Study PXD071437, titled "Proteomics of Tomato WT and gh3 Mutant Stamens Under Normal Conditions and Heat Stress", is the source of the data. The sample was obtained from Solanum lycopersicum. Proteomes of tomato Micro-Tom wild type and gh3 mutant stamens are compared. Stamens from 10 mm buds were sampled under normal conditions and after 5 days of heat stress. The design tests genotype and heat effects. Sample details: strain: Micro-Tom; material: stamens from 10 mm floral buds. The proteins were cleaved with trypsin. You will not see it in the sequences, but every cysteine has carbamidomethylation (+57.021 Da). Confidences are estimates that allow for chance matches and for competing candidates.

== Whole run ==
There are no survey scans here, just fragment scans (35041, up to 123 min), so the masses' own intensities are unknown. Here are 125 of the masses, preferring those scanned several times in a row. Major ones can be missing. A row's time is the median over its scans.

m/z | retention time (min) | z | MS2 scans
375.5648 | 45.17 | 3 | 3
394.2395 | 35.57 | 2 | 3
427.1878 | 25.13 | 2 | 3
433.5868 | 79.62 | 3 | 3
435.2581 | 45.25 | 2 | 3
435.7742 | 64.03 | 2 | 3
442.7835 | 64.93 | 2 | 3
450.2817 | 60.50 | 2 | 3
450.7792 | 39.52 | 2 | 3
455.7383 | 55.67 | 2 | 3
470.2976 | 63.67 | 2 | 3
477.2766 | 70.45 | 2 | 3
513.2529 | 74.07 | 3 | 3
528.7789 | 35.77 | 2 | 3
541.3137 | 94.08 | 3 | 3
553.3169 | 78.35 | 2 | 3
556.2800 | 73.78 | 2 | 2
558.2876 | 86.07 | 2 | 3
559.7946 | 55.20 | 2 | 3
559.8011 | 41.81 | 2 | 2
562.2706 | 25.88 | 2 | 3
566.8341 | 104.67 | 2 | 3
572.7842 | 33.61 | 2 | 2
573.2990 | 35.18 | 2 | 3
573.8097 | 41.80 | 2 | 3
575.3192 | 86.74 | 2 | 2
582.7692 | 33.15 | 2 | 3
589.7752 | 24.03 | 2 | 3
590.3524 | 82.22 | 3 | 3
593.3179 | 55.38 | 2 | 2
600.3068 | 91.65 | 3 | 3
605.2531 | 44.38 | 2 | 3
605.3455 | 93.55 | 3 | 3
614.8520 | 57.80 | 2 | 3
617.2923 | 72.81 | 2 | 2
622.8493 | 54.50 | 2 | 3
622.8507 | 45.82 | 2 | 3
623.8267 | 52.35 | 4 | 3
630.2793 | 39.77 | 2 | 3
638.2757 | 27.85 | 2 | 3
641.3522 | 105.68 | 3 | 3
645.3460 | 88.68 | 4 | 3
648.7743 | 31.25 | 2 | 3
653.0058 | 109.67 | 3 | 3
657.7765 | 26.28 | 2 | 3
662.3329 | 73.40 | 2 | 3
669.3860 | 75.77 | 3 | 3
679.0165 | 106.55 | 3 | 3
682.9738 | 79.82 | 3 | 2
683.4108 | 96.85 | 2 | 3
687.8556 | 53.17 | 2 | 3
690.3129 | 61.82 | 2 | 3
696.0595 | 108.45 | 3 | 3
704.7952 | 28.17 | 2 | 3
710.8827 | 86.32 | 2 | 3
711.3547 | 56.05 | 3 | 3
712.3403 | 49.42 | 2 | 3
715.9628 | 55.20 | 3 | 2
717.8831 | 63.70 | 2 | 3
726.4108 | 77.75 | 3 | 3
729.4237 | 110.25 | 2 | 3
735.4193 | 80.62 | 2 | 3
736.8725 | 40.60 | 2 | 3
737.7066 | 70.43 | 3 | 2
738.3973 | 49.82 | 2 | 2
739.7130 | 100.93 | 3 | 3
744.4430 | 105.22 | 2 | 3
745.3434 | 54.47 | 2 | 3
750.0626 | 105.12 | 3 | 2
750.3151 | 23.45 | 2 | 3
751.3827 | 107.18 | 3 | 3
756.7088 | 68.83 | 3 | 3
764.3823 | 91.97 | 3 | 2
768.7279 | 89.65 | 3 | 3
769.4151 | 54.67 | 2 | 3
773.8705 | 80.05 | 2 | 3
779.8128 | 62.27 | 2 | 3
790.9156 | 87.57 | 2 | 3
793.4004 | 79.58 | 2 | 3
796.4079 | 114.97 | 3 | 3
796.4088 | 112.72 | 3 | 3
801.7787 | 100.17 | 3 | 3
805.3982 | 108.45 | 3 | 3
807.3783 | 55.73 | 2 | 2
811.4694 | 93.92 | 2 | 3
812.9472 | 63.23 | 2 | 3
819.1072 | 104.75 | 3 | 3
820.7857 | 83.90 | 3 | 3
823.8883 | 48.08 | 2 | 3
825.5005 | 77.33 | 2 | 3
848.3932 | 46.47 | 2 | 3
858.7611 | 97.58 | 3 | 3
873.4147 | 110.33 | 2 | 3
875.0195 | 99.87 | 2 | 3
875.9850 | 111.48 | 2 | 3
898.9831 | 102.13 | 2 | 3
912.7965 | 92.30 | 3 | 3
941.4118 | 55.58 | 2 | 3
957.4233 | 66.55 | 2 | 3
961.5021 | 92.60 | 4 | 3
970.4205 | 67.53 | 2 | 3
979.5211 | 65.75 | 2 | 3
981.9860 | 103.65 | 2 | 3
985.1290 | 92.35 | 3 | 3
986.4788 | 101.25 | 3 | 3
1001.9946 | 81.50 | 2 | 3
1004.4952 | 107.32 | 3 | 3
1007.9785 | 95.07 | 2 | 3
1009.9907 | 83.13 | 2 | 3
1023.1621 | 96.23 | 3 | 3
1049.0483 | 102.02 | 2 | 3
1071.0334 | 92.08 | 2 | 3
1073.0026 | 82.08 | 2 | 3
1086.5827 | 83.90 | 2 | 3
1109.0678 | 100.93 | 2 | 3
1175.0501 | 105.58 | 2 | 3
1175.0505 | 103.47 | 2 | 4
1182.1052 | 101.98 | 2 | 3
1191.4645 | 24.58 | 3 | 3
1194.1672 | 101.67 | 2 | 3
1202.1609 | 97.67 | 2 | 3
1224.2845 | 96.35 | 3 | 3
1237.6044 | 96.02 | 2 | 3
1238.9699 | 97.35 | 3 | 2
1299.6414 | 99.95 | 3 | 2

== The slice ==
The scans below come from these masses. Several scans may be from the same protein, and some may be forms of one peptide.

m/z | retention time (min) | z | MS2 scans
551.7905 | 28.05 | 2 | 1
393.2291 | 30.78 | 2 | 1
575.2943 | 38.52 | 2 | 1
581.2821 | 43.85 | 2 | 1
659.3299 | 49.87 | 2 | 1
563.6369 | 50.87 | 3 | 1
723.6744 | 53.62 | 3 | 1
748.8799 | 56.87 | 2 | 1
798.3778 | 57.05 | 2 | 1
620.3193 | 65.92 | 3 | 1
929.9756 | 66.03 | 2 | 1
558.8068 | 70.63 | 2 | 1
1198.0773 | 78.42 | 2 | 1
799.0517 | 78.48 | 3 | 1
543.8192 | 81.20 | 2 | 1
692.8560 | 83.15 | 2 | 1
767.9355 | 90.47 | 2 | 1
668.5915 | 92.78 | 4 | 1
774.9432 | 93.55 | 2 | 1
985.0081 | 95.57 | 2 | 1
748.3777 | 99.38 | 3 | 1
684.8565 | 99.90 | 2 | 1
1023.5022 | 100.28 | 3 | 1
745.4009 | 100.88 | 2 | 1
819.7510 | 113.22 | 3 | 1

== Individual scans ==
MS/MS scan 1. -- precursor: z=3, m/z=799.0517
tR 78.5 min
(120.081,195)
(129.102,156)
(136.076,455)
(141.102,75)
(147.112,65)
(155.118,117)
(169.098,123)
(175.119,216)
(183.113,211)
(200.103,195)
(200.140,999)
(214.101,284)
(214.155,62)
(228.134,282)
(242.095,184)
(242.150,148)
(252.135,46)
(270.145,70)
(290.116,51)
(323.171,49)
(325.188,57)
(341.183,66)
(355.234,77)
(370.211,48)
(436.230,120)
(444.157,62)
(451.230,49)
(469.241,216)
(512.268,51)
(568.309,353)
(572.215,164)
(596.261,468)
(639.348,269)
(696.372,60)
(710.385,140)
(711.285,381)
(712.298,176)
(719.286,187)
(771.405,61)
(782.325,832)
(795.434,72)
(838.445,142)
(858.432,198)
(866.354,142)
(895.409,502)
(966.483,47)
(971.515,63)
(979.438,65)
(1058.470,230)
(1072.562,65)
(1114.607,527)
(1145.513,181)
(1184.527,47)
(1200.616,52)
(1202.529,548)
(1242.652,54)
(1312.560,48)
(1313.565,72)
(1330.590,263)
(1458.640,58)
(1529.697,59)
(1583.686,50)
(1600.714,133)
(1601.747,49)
Annotation: y_1 +R = 175.119; y_3 +FN = 436.230; y_4 +C = 596.261; y_5 +D = 711.285; y_6 +A = 782.325; y_7 +L = 895.409; y_8 +Y = 1058.470; y_9 +S = 1145.513; y_10 +G = 1202.529; y_11 +Q = 1330.590; y_12 +Q = 1458.640; y_13 +A = 1529.697; y_14 +A = 1600.714; b_2 +NL = 228.134; b_3 +P = 325.188; b_6 +ATA = 568.309; b_7 +Q = 696.372; b_8 +V = 795.434; y_4-17^2 = 290.116; y_10-18 = 1184.527; y_11-18 = 1312.560; y_11-17 = 1313.565; y_14-17 = 1583.686; a_2 = 200.140; int. PA-28 = 141.102; int. PA = 169.098; int. AQ = 200.103; int. VAA = 242.150; int. PAT-18 = 252.135; int. PAT = 270.145; int. PATA = 341.183; int. AQVA = 370.211; int. PATAQ = 469.241; imm F = 120.081; imm Y = 136.076
Proposed sequence: NLPATAQVAAQQGSYLADCFNR 99%
Protein: NADH:ubiquinone reductase (non-electrogenic) (A0A3Q7HCS1)

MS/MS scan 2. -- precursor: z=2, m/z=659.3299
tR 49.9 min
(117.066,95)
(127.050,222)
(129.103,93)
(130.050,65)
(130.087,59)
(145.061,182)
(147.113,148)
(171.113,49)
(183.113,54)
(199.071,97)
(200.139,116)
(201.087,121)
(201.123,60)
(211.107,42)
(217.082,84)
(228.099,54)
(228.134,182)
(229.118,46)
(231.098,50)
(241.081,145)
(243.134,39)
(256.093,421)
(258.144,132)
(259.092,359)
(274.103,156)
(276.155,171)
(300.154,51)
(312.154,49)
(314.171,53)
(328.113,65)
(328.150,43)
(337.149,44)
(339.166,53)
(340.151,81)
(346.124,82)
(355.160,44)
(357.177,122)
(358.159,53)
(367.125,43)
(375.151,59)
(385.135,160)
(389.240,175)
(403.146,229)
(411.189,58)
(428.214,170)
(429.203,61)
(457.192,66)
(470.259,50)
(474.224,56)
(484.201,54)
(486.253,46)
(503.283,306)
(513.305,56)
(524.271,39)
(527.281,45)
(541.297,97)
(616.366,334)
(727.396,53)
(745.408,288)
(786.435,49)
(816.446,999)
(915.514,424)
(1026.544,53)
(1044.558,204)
Annotation: y_1 +K = 147.113; y_2 +E = 276.155; y_3 +I = 389.240; y_4 +N = 503.283; y_5 +I = 616.366; y_6 +E = 745.408; y_7 +A = 816.446; y_8 +V = 915.514; y_9 +E = 1044.558; b_2 +GS = 145.061; b_3 +E = 274.103; b_4 +E = 403.146; y_1-18 = 129.103; y_1-17 = 130.087; y_2-18 = 258.144; y_4-17 = 486.253; y_6-18 = 727.396; y_9-18 = 1026.544; b_2-18 = 127.050; b_3-18 = 256.093; b_4-18 = 385.135; b_5-18 = 484.201; a_2 = 117.066; a_4 = 375.151; int. VA = 171.113; int. SE-18 = 199.071; int. IN-28 = 200.139; int. AE = 201.087; int. EV-28 = 201.123; int. EV-18 = 211.107; int. SE = 217.082; int. IN = 228.134; int. EV = 229.118; int. EE-28 = 231.098; int. EE-18 = 241.081; int. EI = 243.134; int. EE = 259.092; int. EVA = 300.154; int. AEI = 314.171; int. SEE-18 = 328.113; int. EIN-18 = 339.166; int. EEV-18 = 340.151; int. SEE = 346.124; int. EIN = 357.177; int. EEV = 358.159; int. AEIN = 428.214; int. EINI = 470.259
Proposed sequence: GSEEVAEINIEK 99%
Protein: NADH:ubiquinone reductase (non-electrogenic) (A0A3Q7HCS1)

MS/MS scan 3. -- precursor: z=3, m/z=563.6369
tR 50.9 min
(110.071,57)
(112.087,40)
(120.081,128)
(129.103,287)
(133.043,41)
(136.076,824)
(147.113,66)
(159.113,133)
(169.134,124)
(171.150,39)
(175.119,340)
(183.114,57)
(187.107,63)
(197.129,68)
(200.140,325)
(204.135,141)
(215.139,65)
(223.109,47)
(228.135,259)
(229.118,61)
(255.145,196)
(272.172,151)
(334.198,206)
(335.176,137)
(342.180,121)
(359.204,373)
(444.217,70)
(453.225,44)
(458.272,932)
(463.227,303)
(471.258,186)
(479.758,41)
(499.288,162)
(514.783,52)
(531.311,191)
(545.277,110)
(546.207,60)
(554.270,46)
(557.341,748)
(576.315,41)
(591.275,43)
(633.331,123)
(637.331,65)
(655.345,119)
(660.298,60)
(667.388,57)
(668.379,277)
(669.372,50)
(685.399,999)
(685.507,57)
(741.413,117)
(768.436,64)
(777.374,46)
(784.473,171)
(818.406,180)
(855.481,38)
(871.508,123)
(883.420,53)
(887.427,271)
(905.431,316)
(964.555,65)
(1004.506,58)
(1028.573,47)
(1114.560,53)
Annotation: y_1 +R = 175.119; y_2 +P = 272.172; y_3 +S = 359.204; y_4 +V = 458.272; y_5 +V = 557.341; y_6 +Q = 685.399; y_7 +V = 784.473; y_8 +S = 871.508; b_2 +NL = 228.135; b_4 +KD = 471.258; b_6 +PS = 655.345; b_7 +Y = 818.406; b_8 +S = 905.431; b_8^2 = 453.225; b_9 +V = 1004.506; y_2-17 = 255.145; y_3-17 = 342.180; y_6-18 = 667.388; y_6-17 = 668.379; y_6-18^2 = 334.198; b_6-18 = 637.331; b_8-18 = 887.427; b_8-18^2 = 444.217; b_10-18 = 1114.560; a_2 = 200.140; int. SV-28 = 159.113; int. SV = 187.107; imm R-17 = 112.087; imm Y = 136.076
Proposed sequence: NLKDPSYSVQVVSPR 99%
Protein: NADH:ubiquinone reductase (non-electrogenic) (A0A3Q7HCS1)

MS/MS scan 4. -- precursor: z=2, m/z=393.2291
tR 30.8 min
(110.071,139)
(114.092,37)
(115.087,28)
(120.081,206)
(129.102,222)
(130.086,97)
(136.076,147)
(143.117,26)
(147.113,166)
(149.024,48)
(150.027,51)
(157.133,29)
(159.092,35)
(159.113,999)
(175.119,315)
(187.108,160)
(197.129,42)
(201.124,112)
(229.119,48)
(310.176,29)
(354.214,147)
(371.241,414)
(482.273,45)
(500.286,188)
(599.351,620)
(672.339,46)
Annotation: y_1 +R = 175.119; y_3 +PV = 371.241; y_4 +E = 500.286; y_5 +V = 599.351; b_2 +SV = 187.108; y_3-17 = 354.214; y_4-18 = 482.273; a_2 = 159.113; int. PV = 197.129; int. VE-28 = 201.124; int. VE = 229.119
Proposed sequence: SVVEPVR 98%
Protein: NADH:ubiquinone reductase (non-electrogenic) (A0A3Q7HCS1)

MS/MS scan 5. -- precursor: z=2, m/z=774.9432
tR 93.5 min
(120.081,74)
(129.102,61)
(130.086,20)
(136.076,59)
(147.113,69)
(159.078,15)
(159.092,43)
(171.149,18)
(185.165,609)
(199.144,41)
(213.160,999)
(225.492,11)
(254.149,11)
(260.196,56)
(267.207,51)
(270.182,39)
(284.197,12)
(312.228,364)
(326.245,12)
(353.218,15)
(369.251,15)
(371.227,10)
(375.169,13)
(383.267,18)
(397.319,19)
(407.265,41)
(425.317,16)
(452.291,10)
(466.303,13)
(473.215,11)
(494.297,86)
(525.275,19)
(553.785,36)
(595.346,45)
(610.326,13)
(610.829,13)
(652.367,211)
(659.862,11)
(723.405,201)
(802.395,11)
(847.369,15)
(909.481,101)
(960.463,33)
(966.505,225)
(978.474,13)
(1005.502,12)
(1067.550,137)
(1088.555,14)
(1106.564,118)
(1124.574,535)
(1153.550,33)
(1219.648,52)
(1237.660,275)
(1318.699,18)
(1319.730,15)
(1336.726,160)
Annotation: y_1 +K = 147.113; y_2 +L = 260.196; y_3 +F = 407.265; y_4 +S = 494.297; y_5 +T = 595.346; y_6 +G = 652.367; y_7 +A = 723.405; y_8 +W = 909.481; y_9 +G = 966.505; y_10 +T = 1067.550; y_11 +G = 1124.574; y_12 +L = 1237.660; y_13 +V = 1336.726; b_2 +IV = 213.160; b_3 +V = 312.228; b_4 +L = 425.317; y_1-18 = 129.102; y_1-17 = 130.086; y_10-18^2 = 525.275; y_11-18 = 1106.564; y_11-18^2 = 553.785; y_12-18 = 1219.648; y_12-18^2 = 610.326; y_13-18^2 = 659.862; a_2 = 185.165; a_4 = 397.319; int. GT = 159.078; int. VV-28 = 171.149; int. VV = 199.144; int. VLG = 270.182; int. VVLG = 369.251; int. VLGT = 371.227; imm F = 120.081; imm W = 159.092; y_12-18^2 13C = 610.829
Proposed sequence: IVVLGTGWAGTSFLK 99%
Protein: NADH:ubiquinone reductase (non-electrogenic) (A0A3Q7HCS1)

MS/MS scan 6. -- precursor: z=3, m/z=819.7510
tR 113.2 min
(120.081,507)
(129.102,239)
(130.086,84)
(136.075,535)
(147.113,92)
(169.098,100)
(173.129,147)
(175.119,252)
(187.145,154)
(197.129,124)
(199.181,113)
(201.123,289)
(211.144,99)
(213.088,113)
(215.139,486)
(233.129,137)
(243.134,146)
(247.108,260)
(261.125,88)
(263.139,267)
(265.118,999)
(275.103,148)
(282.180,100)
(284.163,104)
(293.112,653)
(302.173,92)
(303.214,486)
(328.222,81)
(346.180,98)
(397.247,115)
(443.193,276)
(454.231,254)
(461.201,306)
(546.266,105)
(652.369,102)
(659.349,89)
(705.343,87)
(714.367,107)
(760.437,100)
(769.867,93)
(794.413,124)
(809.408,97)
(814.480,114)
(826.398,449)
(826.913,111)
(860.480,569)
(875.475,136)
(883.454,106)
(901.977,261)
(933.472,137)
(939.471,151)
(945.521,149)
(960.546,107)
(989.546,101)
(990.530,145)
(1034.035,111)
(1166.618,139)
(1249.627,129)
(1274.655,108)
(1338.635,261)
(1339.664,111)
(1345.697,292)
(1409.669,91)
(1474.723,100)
Annotation: y_1 +R = 175.119; y_2 +K = 303.214; y_6 = 826.398; y_7 +L = 939.471; y_11 = 1338.635; y_12 +A = 1409.669; y_12^2 = 705.343; y_13^2 +E = 769.867; y_16^2 +TLL = 933.472; b_2 +EY = 293.112; y_7-64 = 875.475; y_11-64 = 1274.655; y_13-64 = 1474.723; b_2-18 = 275.103; b_4-18 = 461.201; a_2 = 265.118; int. SI-28 = 173.129; int. IT-28 = 187.145; int. IT-18 = 197.129; int. SI = 201.123; int. IT = 215.139; int. LE = 243.134; int. YV = 263.139; int. SIT-18 = 284.163; int. SIT = 302.173; int. ITL = 328.222; imm F = 120.081; imm Y = 136.075
Proposed sequence: EYVSITLLEAGDNILNM(ox)FDKR 99%
Protein: NADH:ubiquinone reductase (non-electrogenic) (A0A3Q7HCS1)

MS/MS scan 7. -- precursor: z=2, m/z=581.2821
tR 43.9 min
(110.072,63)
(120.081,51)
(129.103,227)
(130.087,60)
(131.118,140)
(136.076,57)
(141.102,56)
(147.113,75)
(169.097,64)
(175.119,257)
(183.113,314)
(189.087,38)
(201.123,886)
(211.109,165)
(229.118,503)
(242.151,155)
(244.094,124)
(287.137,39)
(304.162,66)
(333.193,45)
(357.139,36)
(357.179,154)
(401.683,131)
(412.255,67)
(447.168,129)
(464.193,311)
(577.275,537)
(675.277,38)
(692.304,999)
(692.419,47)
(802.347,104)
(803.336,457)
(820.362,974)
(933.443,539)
Annotation: y_1 +R = 175.119; y_2 +E = 304.162; y_3 +C = 464.193; y_4 +I = 577.275; y_5 +D = 692.304; y_6 +Q = 820.362; y_7 +I = 933.443; b_2 +EV = 229.118; y_2-17 = 287.137; y_3-17 = 447.168; y_5-17 = 675.277; y_6-18 = 802.347; y_6-17 = 803.336; y_6-18^2 = 401.683; b_2-18 = 211.109; a_2 = 201.123; int. IQ = 242.151; int. QD = 244.094; int. IQD = 357.179
Proposed sequence: EVIQDICER 99%
Protein: NADH:ubiquinone reductase (non-electrogenic) (A0A3Q7HCS1)

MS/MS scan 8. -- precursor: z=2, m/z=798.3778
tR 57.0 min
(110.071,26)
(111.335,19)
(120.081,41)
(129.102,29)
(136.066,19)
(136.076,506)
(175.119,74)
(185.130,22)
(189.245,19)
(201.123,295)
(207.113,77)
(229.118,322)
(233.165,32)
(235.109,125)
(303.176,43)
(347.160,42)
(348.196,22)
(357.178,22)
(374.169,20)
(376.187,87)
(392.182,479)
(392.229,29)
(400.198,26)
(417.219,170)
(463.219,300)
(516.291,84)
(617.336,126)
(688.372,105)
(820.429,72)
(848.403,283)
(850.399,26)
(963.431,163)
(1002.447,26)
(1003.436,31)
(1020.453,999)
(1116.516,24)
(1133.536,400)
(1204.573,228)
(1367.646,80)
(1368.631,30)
Annotation: y_1 +R = 175.119; y_2 +Q = 303.176; y_3 +N = 417.219; y_4 +V = 516.291; y_5 +T = 617.336; y_6 +A = 688.372; y_7 +C = 848.403; y_8 +D = 963.431; y_9 +G = 1020.453; y_10 +L = 1133.536; y_11 +A = 1204.573; y_12 +Y = 1367.646; b_2 +DI = 229.118; b_3 +Y = 392.182; b_4 +A = 463.219; y_9-18 = 1002.447; y_10-17 = 1116.516; b_3-18 = 374.169; a_2 = 201.123; int. AL = 185.130; int. YA-28 = 207.113; int. YA = 235.109; int. ALGD = 357.178; imm Y = 136.076
Proposed sequence: DIYALGDCATVNQR 99%
Protein: NADH:ubiquinone reductase (non-electrogenic) (A0A3Q7HCS1)

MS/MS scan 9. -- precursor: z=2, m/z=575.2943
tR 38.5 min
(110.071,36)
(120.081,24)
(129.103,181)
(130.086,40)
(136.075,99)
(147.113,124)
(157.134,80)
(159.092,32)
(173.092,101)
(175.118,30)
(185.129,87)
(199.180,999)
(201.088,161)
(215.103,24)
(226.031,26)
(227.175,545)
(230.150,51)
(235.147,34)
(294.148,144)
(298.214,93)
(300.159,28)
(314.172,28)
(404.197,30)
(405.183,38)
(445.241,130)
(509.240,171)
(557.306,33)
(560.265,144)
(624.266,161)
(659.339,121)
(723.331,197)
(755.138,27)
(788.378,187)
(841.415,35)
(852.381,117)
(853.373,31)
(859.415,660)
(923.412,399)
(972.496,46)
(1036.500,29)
Annotation: y_1 +K = 147.113; y_2 +M(ox) = 294.148; y_4 +SQ = 509.240; y_5 +D = 624.266; y_6 +V = 723.331; y_7 +E = 852.381; y_8 +A = 923.412; y_9 +L = 1036.500; b_2 +LL = 227.175; b_3 +A = 298.214; y_1-18 = 129.103; y_1-17 = 130.086; y_2-64 = 230.150; y_3-18 = 404.197; y_3-17 = 405.183; y_4-64 = 445.241; y_5-64 = 560.265; y_6-64 = 659.339; y_7-64 = 788.378; y_8-64 = 859.415; y_9-64 = 972.496; a_2 = 199.180; int. LA-28 = 157.134; int. AE-28 = 173.092; int. LA = 185.129; int. AE = 201.088; int. VD = 215.103; int. LAE = 314.172
Proposed sequence: LLAEVDSQM(ox)K 99%
Protein: NADH:ubiquinone reductase (non-electrogenic) (A0A3Q7HCS1)

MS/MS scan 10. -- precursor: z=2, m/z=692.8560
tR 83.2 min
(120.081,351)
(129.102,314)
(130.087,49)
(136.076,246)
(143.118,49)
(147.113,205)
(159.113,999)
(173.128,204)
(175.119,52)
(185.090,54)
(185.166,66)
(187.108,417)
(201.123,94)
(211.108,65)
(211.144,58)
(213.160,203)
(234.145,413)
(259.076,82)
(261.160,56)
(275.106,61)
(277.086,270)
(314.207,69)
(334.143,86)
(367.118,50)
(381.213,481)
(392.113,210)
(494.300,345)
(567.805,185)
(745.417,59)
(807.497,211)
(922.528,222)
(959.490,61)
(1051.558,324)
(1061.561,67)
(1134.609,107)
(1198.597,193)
Annotation: y_1 +K = 147.113; y_2 +S = 234.145; y_3 +F = 381.213; y_4 +I = 494.300; y_7 +ISI = 807.497; y_8 +D = 922.528; y_9 +E = 1051.558; y_10 +M(ox) = 1198.597; b_2 +SV = 187.108; b_3 +M(ox) = 334.143; y_1-18 = 129.102; y_1-17 = 130.087; y_10-64 = 1134.609; a_2 = 159.113; int. IS-28 = 173.128; int. IS = 201.123; int. M(ox)E-18 = 259.076; int. IF = 261.160; int. M(ox)E = 277.086; int. ISI = 314.207; int. M(ox)ED = 392.113; imm F = 120.081
Proposed sequence: SVM(ox)EDISIIFSK 99%
Protein: NADH:ubiquinone reductase (non-electrogenic) (A0A3Q7HCS1)

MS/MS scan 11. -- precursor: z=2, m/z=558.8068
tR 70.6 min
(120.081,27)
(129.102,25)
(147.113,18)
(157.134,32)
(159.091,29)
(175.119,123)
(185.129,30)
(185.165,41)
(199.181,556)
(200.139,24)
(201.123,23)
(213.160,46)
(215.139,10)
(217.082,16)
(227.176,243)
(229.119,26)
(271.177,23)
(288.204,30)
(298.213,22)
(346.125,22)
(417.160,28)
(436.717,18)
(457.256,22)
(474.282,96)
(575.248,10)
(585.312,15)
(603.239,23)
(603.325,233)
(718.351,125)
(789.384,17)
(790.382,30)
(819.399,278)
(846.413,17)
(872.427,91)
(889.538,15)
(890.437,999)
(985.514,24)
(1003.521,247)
Annotation: y_1 +R = 175.119; y_2 +L = 288.204; y_3 +W = 474.282; y_4 +E = 603.325; y_5 +D = 718.351; y_6 +T = 819.399; y_7 +A = 890.437; y_8 +L = 1003.521; b_2 +IL = 227.176; b_3 +A = 298.213; y_2-17 = 271.177; y_3-17 = 457.256; y_4-18 = 585.312; y_7-18 = 872.427; y_7-18^2 = 436.717; y_8-18 = 985.514; a_2 = 199.181; int. LA-28 = 157.134; int. LA = 185.129; int. TD = 217.082; int. TDE = 346.125; int. ATDE = 417.160; imm W = 159.091
Proposed sequence: ILATDEWLR 99%
Protein: NADH:ubiquinone reductase (non-electrogenic) (A0A3Q7HCS1)

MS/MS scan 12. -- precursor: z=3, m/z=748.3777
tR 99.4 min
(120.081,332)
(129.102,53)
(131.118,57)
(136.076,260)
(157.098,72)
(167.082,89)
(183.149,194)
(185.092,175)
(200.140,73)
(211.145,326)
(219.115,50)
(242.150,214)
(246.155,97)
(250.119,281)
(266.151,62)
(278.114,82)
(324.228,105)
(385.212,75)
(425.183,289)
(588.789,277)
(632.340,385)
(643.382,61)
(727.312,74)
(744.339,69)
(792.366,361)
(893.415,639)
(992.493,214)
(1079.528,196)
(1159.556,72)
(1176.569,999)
Annotation: y_2 +AR = 246.155; y_6 = 632.340; y_7 +C = 792.366; y_8 +T = 893.415; y_9 +V = 992.493; y_10 +S = 1079.528; y_11 +P = 1176.569; y_11^2 = 588.789; b_2 +NY = 278.114; b_3 +F = 425.183; b_6 +AFT = 744.339; y_11-17 = 1159.556; b_6-17 = 727.312; a_2 = 250.119; int. PS-28 = 157.098; int. PS-18 = 167.082; int. PL-28 = 183.149; int. PS = 185.092; int. PL = 211.145; int. FA = 219.115; int. PLL = 324.228; imm F = 120.081; imm Y = 136.076
Proposed sequence: NYFAFTPLLPSVTCGTVEAR 99%
Protein: NADH:ubiquinone reductase (non-electrogenic) (A0A3Q7HCS1)

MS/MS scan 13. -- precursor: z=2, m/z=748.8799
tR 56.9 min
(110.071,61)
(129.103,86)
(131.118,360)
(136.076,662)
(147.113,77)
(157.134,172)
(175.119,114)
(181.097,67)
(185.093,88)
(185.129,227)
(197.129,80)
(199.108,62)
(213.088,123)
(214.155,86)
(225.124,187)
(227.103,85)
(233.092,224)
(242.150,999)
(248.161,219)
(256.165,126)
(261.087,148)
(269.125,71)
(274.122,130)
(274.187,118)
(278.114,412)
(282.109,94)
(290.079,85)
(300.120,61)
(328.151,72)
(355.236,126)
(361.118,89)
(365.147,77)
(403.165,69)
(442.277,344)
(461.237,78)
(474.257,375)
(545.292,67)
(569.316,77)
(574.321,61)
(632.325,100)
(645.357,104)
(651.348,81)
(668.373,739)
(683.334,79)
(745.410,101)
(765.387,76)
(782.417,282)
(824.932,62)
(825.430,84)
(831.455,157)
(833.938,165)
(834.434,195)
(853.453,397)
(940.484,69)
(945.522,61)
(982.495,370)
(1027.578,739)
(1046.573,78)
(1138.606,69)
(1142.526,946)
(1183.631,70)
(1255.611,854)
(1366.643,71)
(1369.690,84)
Annotation: y_1 +R = 175.119; y_4 +GPL = 442.277; y_6 +PE = 668.373; y_7 +N = 782.417; y_8 +A = 853.453; y_9 +E = 982.495; y_10 +C = 1142.526; y_11 +I = 1255.611; b_2 +LQ = 242.150; b_3 +I = 355.236; y_6-17 = 651.348; y_7-17 = 765.387; y_12-17 = 1366.643; y_12-18^2 = 683.334; b_2-17 = 225.124; a_2 = 214.155; int. PE-28 = 199.108; int. PE = 227.103; int. IC = 274.122; int. CE = 290.079; int. CEA = 361.118; int. ICE = 403.165
Proposed sequence: LQICEANPEGPLR 99%
Protein: NADH:ubiquinone reductase (non-electrogenic) (A0A3Q7HCS1)
Probable second peptide in the scan: YNSPDPTVADHTSILSAPETK [z=3] - y_1 = 147.113; y_2 = 248.161; b_2 = 278.114; b_3 = 365.147; y_4 = 474.257; y_5 = 545.292; y_6 = 632.325; y_7 = 745.410; y_9 = 945.522; y_10 = 1046.573; y_11 = 1183.631; y_13 = 1369.690

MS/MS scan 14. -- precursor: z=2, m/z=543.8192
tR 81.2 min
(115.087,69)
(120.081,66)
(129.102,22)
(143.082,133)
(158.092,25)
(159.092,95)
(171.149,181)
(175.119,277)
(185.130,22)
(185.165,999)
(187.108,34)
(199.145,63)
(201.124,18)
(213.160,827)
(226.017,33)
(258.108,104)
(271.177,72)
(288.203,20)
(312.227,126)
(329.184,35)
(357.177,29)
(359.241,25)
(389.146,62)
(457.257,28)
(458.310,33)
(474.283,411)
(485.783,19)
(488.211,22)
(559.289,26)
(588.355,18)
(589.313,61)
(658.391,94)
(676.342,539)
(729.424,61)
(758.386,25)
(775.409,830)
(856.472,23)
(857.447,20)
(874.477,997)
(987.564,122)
Annotation: y_1 +R = 175.119; y_2 +I = 288.203; y_3 +W = 474.283; y_4 +D = 589.313; y_5 +S = 676.342; y_6 +V = 775.409; y_7 +V = 874.477; y_8 +L = 987.564; b_2 +VL = 213.160; b_3 +V = 312.227; y_1-17 = 158.092; y_2-17 = 271.177; y_3-17 = 457.257; y_6-17 = 758.386; y_7-18 = 856.472; y_7-17 = 857.447; a_2 = 185.165; int. VV-28 = 171.149; int. VS = 187.108; int. VV = 199.145; int. SDW = 389.146; int. VSDW = 488.211; imm W = 159.092
Proposed sequence: VLVVSDWIR 99%
Protein: NADH:ubiquinone reductase (non-electrogenic) (A0A3Q7HCS1)
Probable second peptide in the scan: AADVLAAANTAAEVALR [z=3] - b_2 = 143.082; b_3 = 258.108; b_4 = 357.177; y_3 = 359.241; y_4 = 458.310; y_6 = 658.391; y_7 = 729.424

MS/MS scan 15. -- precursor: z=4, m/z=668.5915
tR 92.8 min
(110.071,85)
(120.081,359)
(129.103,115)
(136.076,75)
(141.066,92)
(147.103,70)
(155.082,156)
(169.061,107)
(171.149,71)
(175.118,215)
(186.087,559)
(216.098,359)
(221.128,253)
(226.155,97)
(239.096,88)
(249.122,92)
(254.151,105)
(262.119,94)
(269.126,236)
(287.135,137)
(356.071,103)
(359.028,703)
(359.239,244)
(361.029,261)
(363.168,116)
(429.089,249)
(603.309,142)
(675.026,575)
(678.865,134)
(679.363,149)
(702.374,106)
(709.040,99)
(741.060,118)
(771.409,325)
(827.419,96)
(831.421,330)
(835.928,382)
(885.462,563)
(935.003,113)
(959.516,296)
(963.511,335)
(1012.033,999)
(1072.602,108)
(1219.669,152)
Annotation: y_1 +R = 175.118; y_3 +AL = 359.239; y_5 +ED = 603.309; y_6 +V = 702.374; y_7 +E = 831.421; y_8 +K = 959.516; y_9 +L = 1072.602; y_10 +F = 1219.669; y_11^2 +H = 678.865; y_13^2 +NA = 771.409; y_14^2 +E = 835.928; y_15^2 +V = 885.462; y_16^2 +V = 935.003; y_17^2 +G = 963.511; y_18^2 +P = 1012.033; y_18^3 = 675.026; b_2 +AN = 186.087; b_3 +T = 287.135; y_14-17^2 = 827.419; b_2-17 = 169.061; b_3-18 = 269.126; int. PG = 155.082; int. NT = 216.098; int. TF-28 = 221.128; int. TF = 249.122; int. PGV = 254.151; int. FN = 262.119; int. NTF = 363.168; imm H = 110.071; imm F = 120.081; y_11^2 13C = 679.363
Proposed sequence: ANTFNTPGVVENAHFLKEVEDALR 99%
Protein: NADH:ubiquinone reductase (non-electrogenic) (A0A3Q7HCS1)

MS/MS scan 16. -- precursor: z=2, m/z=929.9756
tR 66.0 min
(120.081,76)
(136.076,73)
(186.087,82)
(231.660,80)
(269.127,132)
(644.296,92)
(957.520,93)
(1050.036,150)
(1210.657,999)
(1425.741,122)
Annotation: y_8 = 957.520; y_11 +PGV = 1210.657; y_13 +NT = 1425.741; b_2 +AN = 186.087; b_3-18 = 269.127; imm F = 120.081
Proposed sequence: ANTFNTPGVVENAHFLK 90%
Protein: NADH:ubiquinone reductase (non-electrogenic) (A0A3Q7HCS1)

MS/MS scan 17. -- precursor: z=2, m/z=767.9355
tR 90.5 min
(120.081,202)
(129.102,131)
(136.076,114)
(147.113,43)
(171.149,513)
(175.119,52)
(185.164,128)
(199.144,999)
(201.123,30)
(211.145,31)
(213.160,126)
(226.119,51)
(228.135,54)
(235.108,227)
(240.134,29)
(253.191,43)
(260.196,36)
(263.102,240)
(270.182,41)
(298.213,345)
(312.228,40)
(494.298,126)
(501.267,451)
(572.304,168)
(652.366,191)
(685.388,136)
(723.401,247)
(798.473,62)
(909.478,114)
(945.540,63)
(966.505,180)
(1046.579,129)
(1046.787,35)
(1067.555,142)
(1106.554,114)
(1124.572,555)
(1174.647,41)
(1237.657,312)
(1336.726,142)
Annotation: y_1 +K = 147.113; y_2 +L = 260.196; y_4 +SF = 494.298; y_6 +GT = 652.366; y_7 +A = 723.401; y_8 +W = 909.478; y_9 +G = 966.505; y_10 +T = 1067.555; y_11 +G = 1124.572; y_12 +L = 1237.657; y_13 +V = 1336.726; b_2 +VV = 199.144; b_3 +V = 298.213; y_1-18 = 129.102; y_11-18 = 1106.554; a_2 = 171.149; int. VL-28 = 185.164; int. VL = 213.160; int. SF = 235.108; int. VLG = 270.182; int. VVL = 312.228; imm F = 120.081
Proposed sequence: VVVLGTGWAGTSFLK 99%
Protein: NADH:ubiquinone reductase (non-electrogenic) (A0A3Q7HCS1)

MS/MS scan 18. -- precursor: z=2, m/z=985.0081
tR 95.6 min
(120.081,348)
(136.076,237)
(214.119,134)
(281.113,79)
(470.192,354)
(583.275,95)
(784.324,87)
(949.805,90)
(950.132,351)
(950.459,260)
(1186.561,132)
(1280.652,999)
Annotation: y_11 = 1280.652; b_2 +VN = 214.119; imm F = 120.081
Proposed sequence: VNTFNIPGVEENTFFLK 60%
Protein: a variant or close relative of NADH:ubiquinone reductase (non-electrogenic) (A0A3Q7HCS1), if the peptide is right

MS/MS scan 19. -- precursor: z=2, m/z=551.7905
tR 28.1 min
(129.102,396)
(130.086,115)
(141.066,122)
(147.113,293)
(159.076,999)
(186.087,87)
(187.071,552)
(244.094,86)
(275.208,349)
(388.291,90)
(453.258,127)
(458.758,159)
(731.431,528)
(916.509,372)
Annotation: y_1 +K = 147.113; y_2 +K = 275.208; y_3 +I = 388.291; y_6 +DDI = 731.431; y_8 +GQ = 916.509; y_8^2 = 458.758; b_2 +DA = 187.071; b_3 +G = 244.094; y_1-18 = 129.102; y_1-17 = 130.086; a_2 = 159.076; int. GQ = 186.087
Proposed sequence: DAGQDDIIKK 99%
Protein: NADH:ubiquinone reductase (non-electrogenic) (A0A3Q7HCS1)

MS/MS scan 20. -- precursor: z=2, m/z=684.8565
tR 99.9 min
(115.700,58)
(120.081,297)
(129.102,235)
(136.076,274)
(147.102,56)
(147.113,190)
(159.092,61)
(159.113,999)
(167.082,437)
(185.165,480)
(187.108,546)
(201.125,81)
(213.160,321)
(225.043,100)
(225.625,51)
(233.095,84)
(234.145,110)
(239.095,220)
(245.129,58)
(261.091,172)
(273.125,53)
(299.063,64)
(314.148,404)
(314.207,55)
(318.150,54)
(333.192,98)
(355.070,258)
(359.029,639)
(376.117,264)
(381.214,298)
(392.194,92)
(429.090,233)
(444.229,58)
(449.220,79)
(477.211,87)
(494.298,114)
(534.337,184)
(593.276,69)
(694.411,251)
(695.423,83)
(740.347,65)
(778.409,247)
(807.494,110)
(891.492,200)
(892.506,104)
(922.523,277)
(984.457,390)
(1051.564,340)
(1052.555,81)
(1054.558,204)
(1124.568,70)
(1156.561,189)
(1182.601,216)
Against scan 10, this peptide measures about 16.00 Da lighter. Recurring here: scan 10's b_2, y_1, y_2, y_3, y_4, y_7, y_8 and y_9. Shifted by that mass: that scan's b_3 to 318.150, y_10 to 1182.601.
Annotation: y_1 +K = 147.113; y_2 +S = 234.145; y_3 +F = 381.214; y_4 +I = 494.298; y_6 +SI = 694.411; y_7 +I = 807.494; y_8 +D = 922.523; y_9 +E = 1051.564; y_10 +M = 1182.601; b_2 +SV = 187.108; b_3 +M = 318.150; y_1-18 = 129.102; a_2 = 159.113; int. ISI = 314.207; int. MED = 376.117; imm F = 120.081
Proposed sequence: SVMEDISIIFSK 99%
Protein: NADH:ubiquinone reductase (non-electrogenic) (A0A3Q7HCS1)

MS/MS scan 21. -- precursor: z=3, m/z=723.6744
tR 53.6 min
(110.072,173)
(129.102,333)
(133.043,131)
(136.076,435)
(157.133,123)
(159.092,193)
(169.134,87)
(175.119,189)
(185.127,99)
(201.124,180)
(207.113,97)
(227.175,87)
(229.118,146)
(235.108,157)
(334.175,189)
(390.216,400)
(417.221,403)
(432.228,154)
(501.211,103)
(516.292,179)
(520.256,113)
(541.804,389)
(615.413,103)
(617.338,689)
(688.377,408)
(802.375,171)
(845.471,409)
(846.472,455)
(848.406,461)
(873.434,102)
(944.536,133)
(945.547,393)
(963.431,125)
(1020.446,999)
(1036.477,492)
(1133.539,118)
Compared with scan 8, this peptide measures about 573.26 Da heavier. Recurring here: that scan's y_3, y_4, y_5, y_6, y_7, y_8, y_9 and y_10. Shifted by that mass: that scan's b_2 to 802.375 (b_7 here), b_4 to 1036.477 (b_9 here).
Annotation: y_1 +R = 175.119; y_3 +NQ = 417.221; y_4 +V = 516.292; y_5 +T = 617.338; y_6 +A = 688.377; y_7 +C = 848.406; y_8 +D = 963.431; y_9 +G = 1020.446; y_10 +L = 1133.539; b_2 +VE = 229.118; b_7 = 802.375; b_9 +YA = 1036.477; a_2 = 201.124; int. AL-28 = 157.133; int. AL = 185.127; int. YA-28 = 207.113; int. YA = 235.108; imm C(cam) = 133.043; imm Y = 136.076
Proposed sequence: VEGCKDIYALGDCATVNQR 99%
Protein: NADH:ubiquinone reductase (non-electrogenic) (A0A3Q7HCS1)

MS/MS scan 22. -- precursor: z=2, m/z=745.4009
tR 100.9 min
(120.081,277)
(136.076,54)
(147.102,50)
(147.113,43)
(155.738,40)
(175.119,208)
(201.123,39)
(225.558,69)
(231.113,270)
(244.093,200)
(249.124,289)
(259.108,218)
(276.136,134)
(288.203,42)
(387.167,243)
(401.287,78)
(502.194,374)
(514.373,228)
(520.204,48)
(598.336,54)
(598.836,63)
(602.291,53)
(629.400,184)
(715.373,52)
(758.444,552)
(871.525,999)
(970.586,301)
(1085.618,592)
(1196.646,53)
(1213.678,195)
Annotation: y_1 +R = 175.119; y_2 +I = 288.203; y_3 +I = 401.287; y_4 +I = 514.373; y_5 +D = 629.400; y_6 +E = 758.444; y_7 +L = 871.525; y_8 +V = 970.586; y_9 +D = 1085.618; y_10 +Q = 1213.678; b_4 = 520.204; y_10-17 = 1196.646; y_10-18^2 = 598.336; y_10-17^2 = 598.836; b_2-18 = 259.108; b_3-18 = 387.167; b_4-18 = 502.194; a_2 = 249.124; int. QD = 244.093; int. FQ = 276.136; imm F = 120.081
Proposed sequence: EFQDVLEDIIIR 99%
Protein: NADH:ubiquinone reductase (non-electrogenic) (A0A3Q7HCS1)

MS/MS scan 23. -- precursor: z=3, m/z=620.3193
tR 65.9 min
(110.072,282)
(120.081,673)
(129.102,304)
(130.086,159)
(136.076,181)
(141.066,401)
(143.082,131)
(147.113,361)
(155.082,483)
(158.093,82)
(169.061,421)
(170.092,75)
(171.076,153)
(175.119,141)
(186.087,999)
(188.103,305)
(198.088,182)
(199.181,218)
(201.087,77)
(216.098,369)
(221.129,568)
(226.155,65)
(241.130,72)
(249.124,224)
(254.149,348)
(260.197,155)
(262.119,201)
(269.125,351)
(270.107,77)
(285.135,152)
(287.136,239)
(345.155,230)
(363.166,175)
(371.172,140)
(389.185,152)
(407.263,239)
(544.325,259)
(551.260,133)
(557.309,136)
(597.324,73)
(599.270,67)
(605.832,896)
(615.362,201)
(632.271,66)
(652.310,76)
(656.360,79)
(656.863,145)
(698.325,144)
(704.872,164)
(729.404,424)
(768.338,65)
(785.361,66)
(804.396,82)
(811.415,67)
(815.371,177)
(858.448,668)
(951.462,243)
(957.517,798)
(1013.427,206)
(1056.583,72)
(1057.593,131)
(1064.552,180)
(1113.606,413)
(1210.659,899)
The same neutral mass as scan 16, in a different charge state and at about the same time. Recurring here: that scan's b_2, y_8 and y_11.
Annotation: y_1 +K = 147.113; y_2 +L = 260.197; y_3 +F = 407.263; y_4 +H = 544.325; y_5 +A = 615.362; y_6 +N = 729.404; y_7 +E = 858.448; y_8 +V = 957.517; y_9 +V = 1056.583; y_10 +G = 1113.606; y_10^2 = 557.309; y_11 +P = 1210.659; y_11^2 = 605.832; y_12^2 +T = 656.360; b_2 +AN = 186.087; b_3 +T = 287.136; y_1-18 = 129.102; y_1-17 = 130.086; y_11-17^2 = 597.324; y_13-17^2 = 704.872; b_2-17 = 169.061; b_3-18 = 269.125; b_3-17 = 270.107; b_6-17 = 632.271; b_8-18 = 785.361; a_2 = 158.093; int. PG = 155.082; int. NT-28 = 188.103; int. NT-18 = 198.088; int. NT = 216.098; int. TF-28 = 221.129; int. TF = 249.124; int. PGV = 254.149; int. FN = 262.119; int. HF = 285.135; int. NTF-18 = 345.155; int. NTF = 363.166; imm H = 110.072; imm F = 120.081
Proposed sequence: ANTFNTPGVVENAHFLK 99%
Protein: NADH:ubiquinone reductase (non-electrogenic) (A0A3Q7HCS1)

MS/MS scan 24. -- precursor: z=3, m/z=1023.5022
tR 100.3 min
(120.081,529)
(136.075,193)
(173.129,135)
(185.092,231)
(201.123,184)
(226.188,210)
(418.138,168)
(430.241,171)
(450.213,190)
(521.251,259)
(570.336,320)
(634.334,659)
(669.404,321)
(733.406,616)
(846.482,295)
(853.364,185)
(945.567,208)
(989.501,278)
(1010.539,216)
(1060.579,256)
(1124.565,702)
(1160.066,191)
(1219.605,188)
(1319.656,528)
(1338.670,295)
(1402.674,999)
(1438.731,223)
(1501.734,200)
Annotation: y_4 = 450.213; y_5 +A = 521.251; y_6 +I = 634.334; y_7 +V = 733.406; y_8 +L = 846.482; y_10 +DY = 1124.565; y_12 +DY = 1402.674; y_13 +V = 1501.734; b_13 = 1319.656; y_6-64 = 570.336; y_7-64 = 669.404; y_10-64 = 1060.579; y_12-64 = 1338.670; b_2-18 = 185.092; b_21-17^2 = 1160.066; int. TV-28 = 173.129; int. TV = 201.123; imm F = 120.081; imm Y = 136.075
Proposed sequence: TTQPIHLGGGIEDFTVDYDYLVIAM(ox)GAR 90%
Protein: NADH:ubiquinone reductase (non-electrogenic) (A0A3Q7HCS1)

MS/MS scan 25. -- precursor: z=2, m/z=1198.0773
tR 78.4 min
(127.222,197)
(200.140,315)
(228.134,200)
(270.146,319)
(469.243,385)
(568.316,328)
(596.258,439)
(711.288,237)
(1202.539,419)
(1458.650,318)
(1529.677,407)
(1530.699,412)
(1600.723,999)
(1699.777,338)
The same neutral mass as scan 1, at another charge and at about the same time. The peaks in common include that scan's b_2, b_6, y_4, y_5, y_10, y_12, y_13 and y_14.
Annotation: y_4 = 596.258; y_5 +D = 711.288; y_10 = 1202.539; y_12 +QQ = 1458.650; y_13 +A = 1529.677; y_14 +A = 1600.723; y_15 +V = 1699.777; b_2 +NL = 228.134; b_6 = 568.316; a_2 = 200.140; int. PAT = 270.146; int. PATAQ = 469.243
Proposed sequence: NLPATAQVAAQQGSYLADCFNR 90%
Protein: NADH:ubiquinone reductase (non-electrogenic) (A0A3Q7HCS1)

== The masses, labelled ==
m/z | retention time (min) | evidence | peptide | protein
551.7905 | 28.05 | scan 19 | DAGQDDIIKK | NADH:ubiquinone reductase (non-electrogenic) (A0A3Q7HCS1)
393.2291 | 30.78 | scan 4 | SVVEPVR | NADH:ubiquinone reductase (non-electrogenic) (A0A3Q7HCS1)
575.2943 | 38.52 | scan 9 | LLAEVDSQM(ox)K | NADH:ubiquinone reductase (non-electrogenic) (A0A3Q7HCS1)
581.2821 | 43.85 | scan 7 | EVIQDICER | NADH:ubiquinone reductase (non-electrogenic) (A0A3Q7HCS1)
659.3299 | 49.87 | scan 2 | GSEEVAEINIEK | NADH:ubiquinone reductase (non-electrogenic) (A0A3Q7HCS1)
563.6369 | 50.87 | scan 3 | NLKDPSYSVQVVSPR | NADH:ubiquinone reductase (non-electrogenic) (A0A3Q7HCS1)
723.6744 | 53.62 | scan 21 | VEGCKDIYALGDCATVNQR | NADH:ubiquinone reductase (non-electrogenic) (A0A3Q7HCS1)
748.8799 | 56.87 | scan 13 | LQICEANPEGPLR | NADH:ubiquinone reductase (non-electrogenic) (A0A3Q7HCS1)
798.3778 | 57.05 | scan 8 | DIYALGDCATVNQR | NADH:ubiquinone reductase (non-electrogenic) (A0A3Q7HCS1)
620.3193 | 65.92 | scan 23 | ANTFNTPGVVENAHFLK | NADH:ubiquinone reductase (non-electrogenic) (A0A3Q7HCS1)
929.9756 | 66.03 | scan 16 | ANTFNTPGVVENAHFLK | NADH:ubiquinone reductase (non-electrogenic) (A0A3Q7HCS1)
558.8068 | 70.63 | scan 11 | ILATDEWLR | NADH:ubiquinone reductase (non-electrogenic) (A0A3Q7HCS1)
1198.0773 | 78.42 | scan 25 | NLPATAQVAAQQGSYLADCFNR | NADH:ubiquinone reductase (non-electrogenic) (A0A3Q7HCS1)
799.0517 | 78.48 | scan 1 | NLPATAQVAAQQGSYLADCFNR | NADH:ubiquinone reductase (non-electrogenic) (A0A3Q7HCS1)
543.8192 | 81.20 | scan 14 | VLVVSDWIR | NADH:ubiquinone reductase (non-electrogenic) (A0A3Q7HCS1)
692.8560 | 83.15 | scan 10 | SVM(ox)EDISIIFSK | NADH:ubiquinone reductase (non-electrogenic) (A0A3Q7HCS1)
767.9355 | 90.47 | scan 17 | VVVLGTGWAGTSFLK | NADH:ubiquinone reductase (non-electrogenic) (A0A3Q7HCS1)
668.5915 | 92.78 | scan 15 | ANTFNTPGVVENAHFLKEVEDALR | NADH:ubiquinone reductase (non-electrogenic) (A0A3Q7HCS1)
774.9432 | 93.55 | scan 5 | IVVLGTGWAGTSFLK | NADH:ubiquinone reductase (non-electrogenic) (A0A3Q7HCS1)
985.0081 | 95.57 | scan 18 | VNTFNIPGVEENTFFLK (uncertain) | a variant or close relative of NADH:ubiquinone reductase (non-electrogenic) (A0A3Q7HCS1), if the peptide is right
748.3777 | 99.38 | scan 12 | NYFAFTPLLPSVTCGTVEAR | NADH:ubiquinone reductase (non-electrogenic) (A0A3Q7HCS1)
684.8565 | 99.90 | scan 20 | SVMEDISIIFSK | NADH:ubiquinone reductase (non-electrogenic) (A0A3Q7HCS1)
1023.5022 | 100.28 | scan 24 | TTQPIHLGGGIEDFTVDYDYLVIAM(ox)GAR | NADH:ubiquinone reductase (non-electrogenic) (A0A3Q7HCS1)
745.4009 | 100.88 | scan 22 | EFQDVLEDIIIR | NADH:ubiquinone reductase (non-electrogenic) (A0A3Q7HCS1)
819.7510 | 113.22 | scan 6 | EYVSITLLEAGDNILNM(ox)FDKR | NADH:ubiquinone reductase (non-electrogenic) (A0A3Q7HCS1)

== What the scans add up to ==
- Scans 1, 2, 3, 4, 5, 6, 7, 8, 9, 10, 11, 12, 13, 14, 15, 16, 17, 19, 20, 21, 22, 23, 24 and 25: 21 peptides of NADH:ubiquinone reductase (non-electrogenic) (A0A3Q7HCS1). These scans cover residues 57-71, 87-113, 348-356, 400-411, 561-570, 574-603, 661-712, 773-793, 876-906, 922-930, 952-963, 967-1011 and 1073-1081 of its 1092 residues. Scan 18 may belong here too.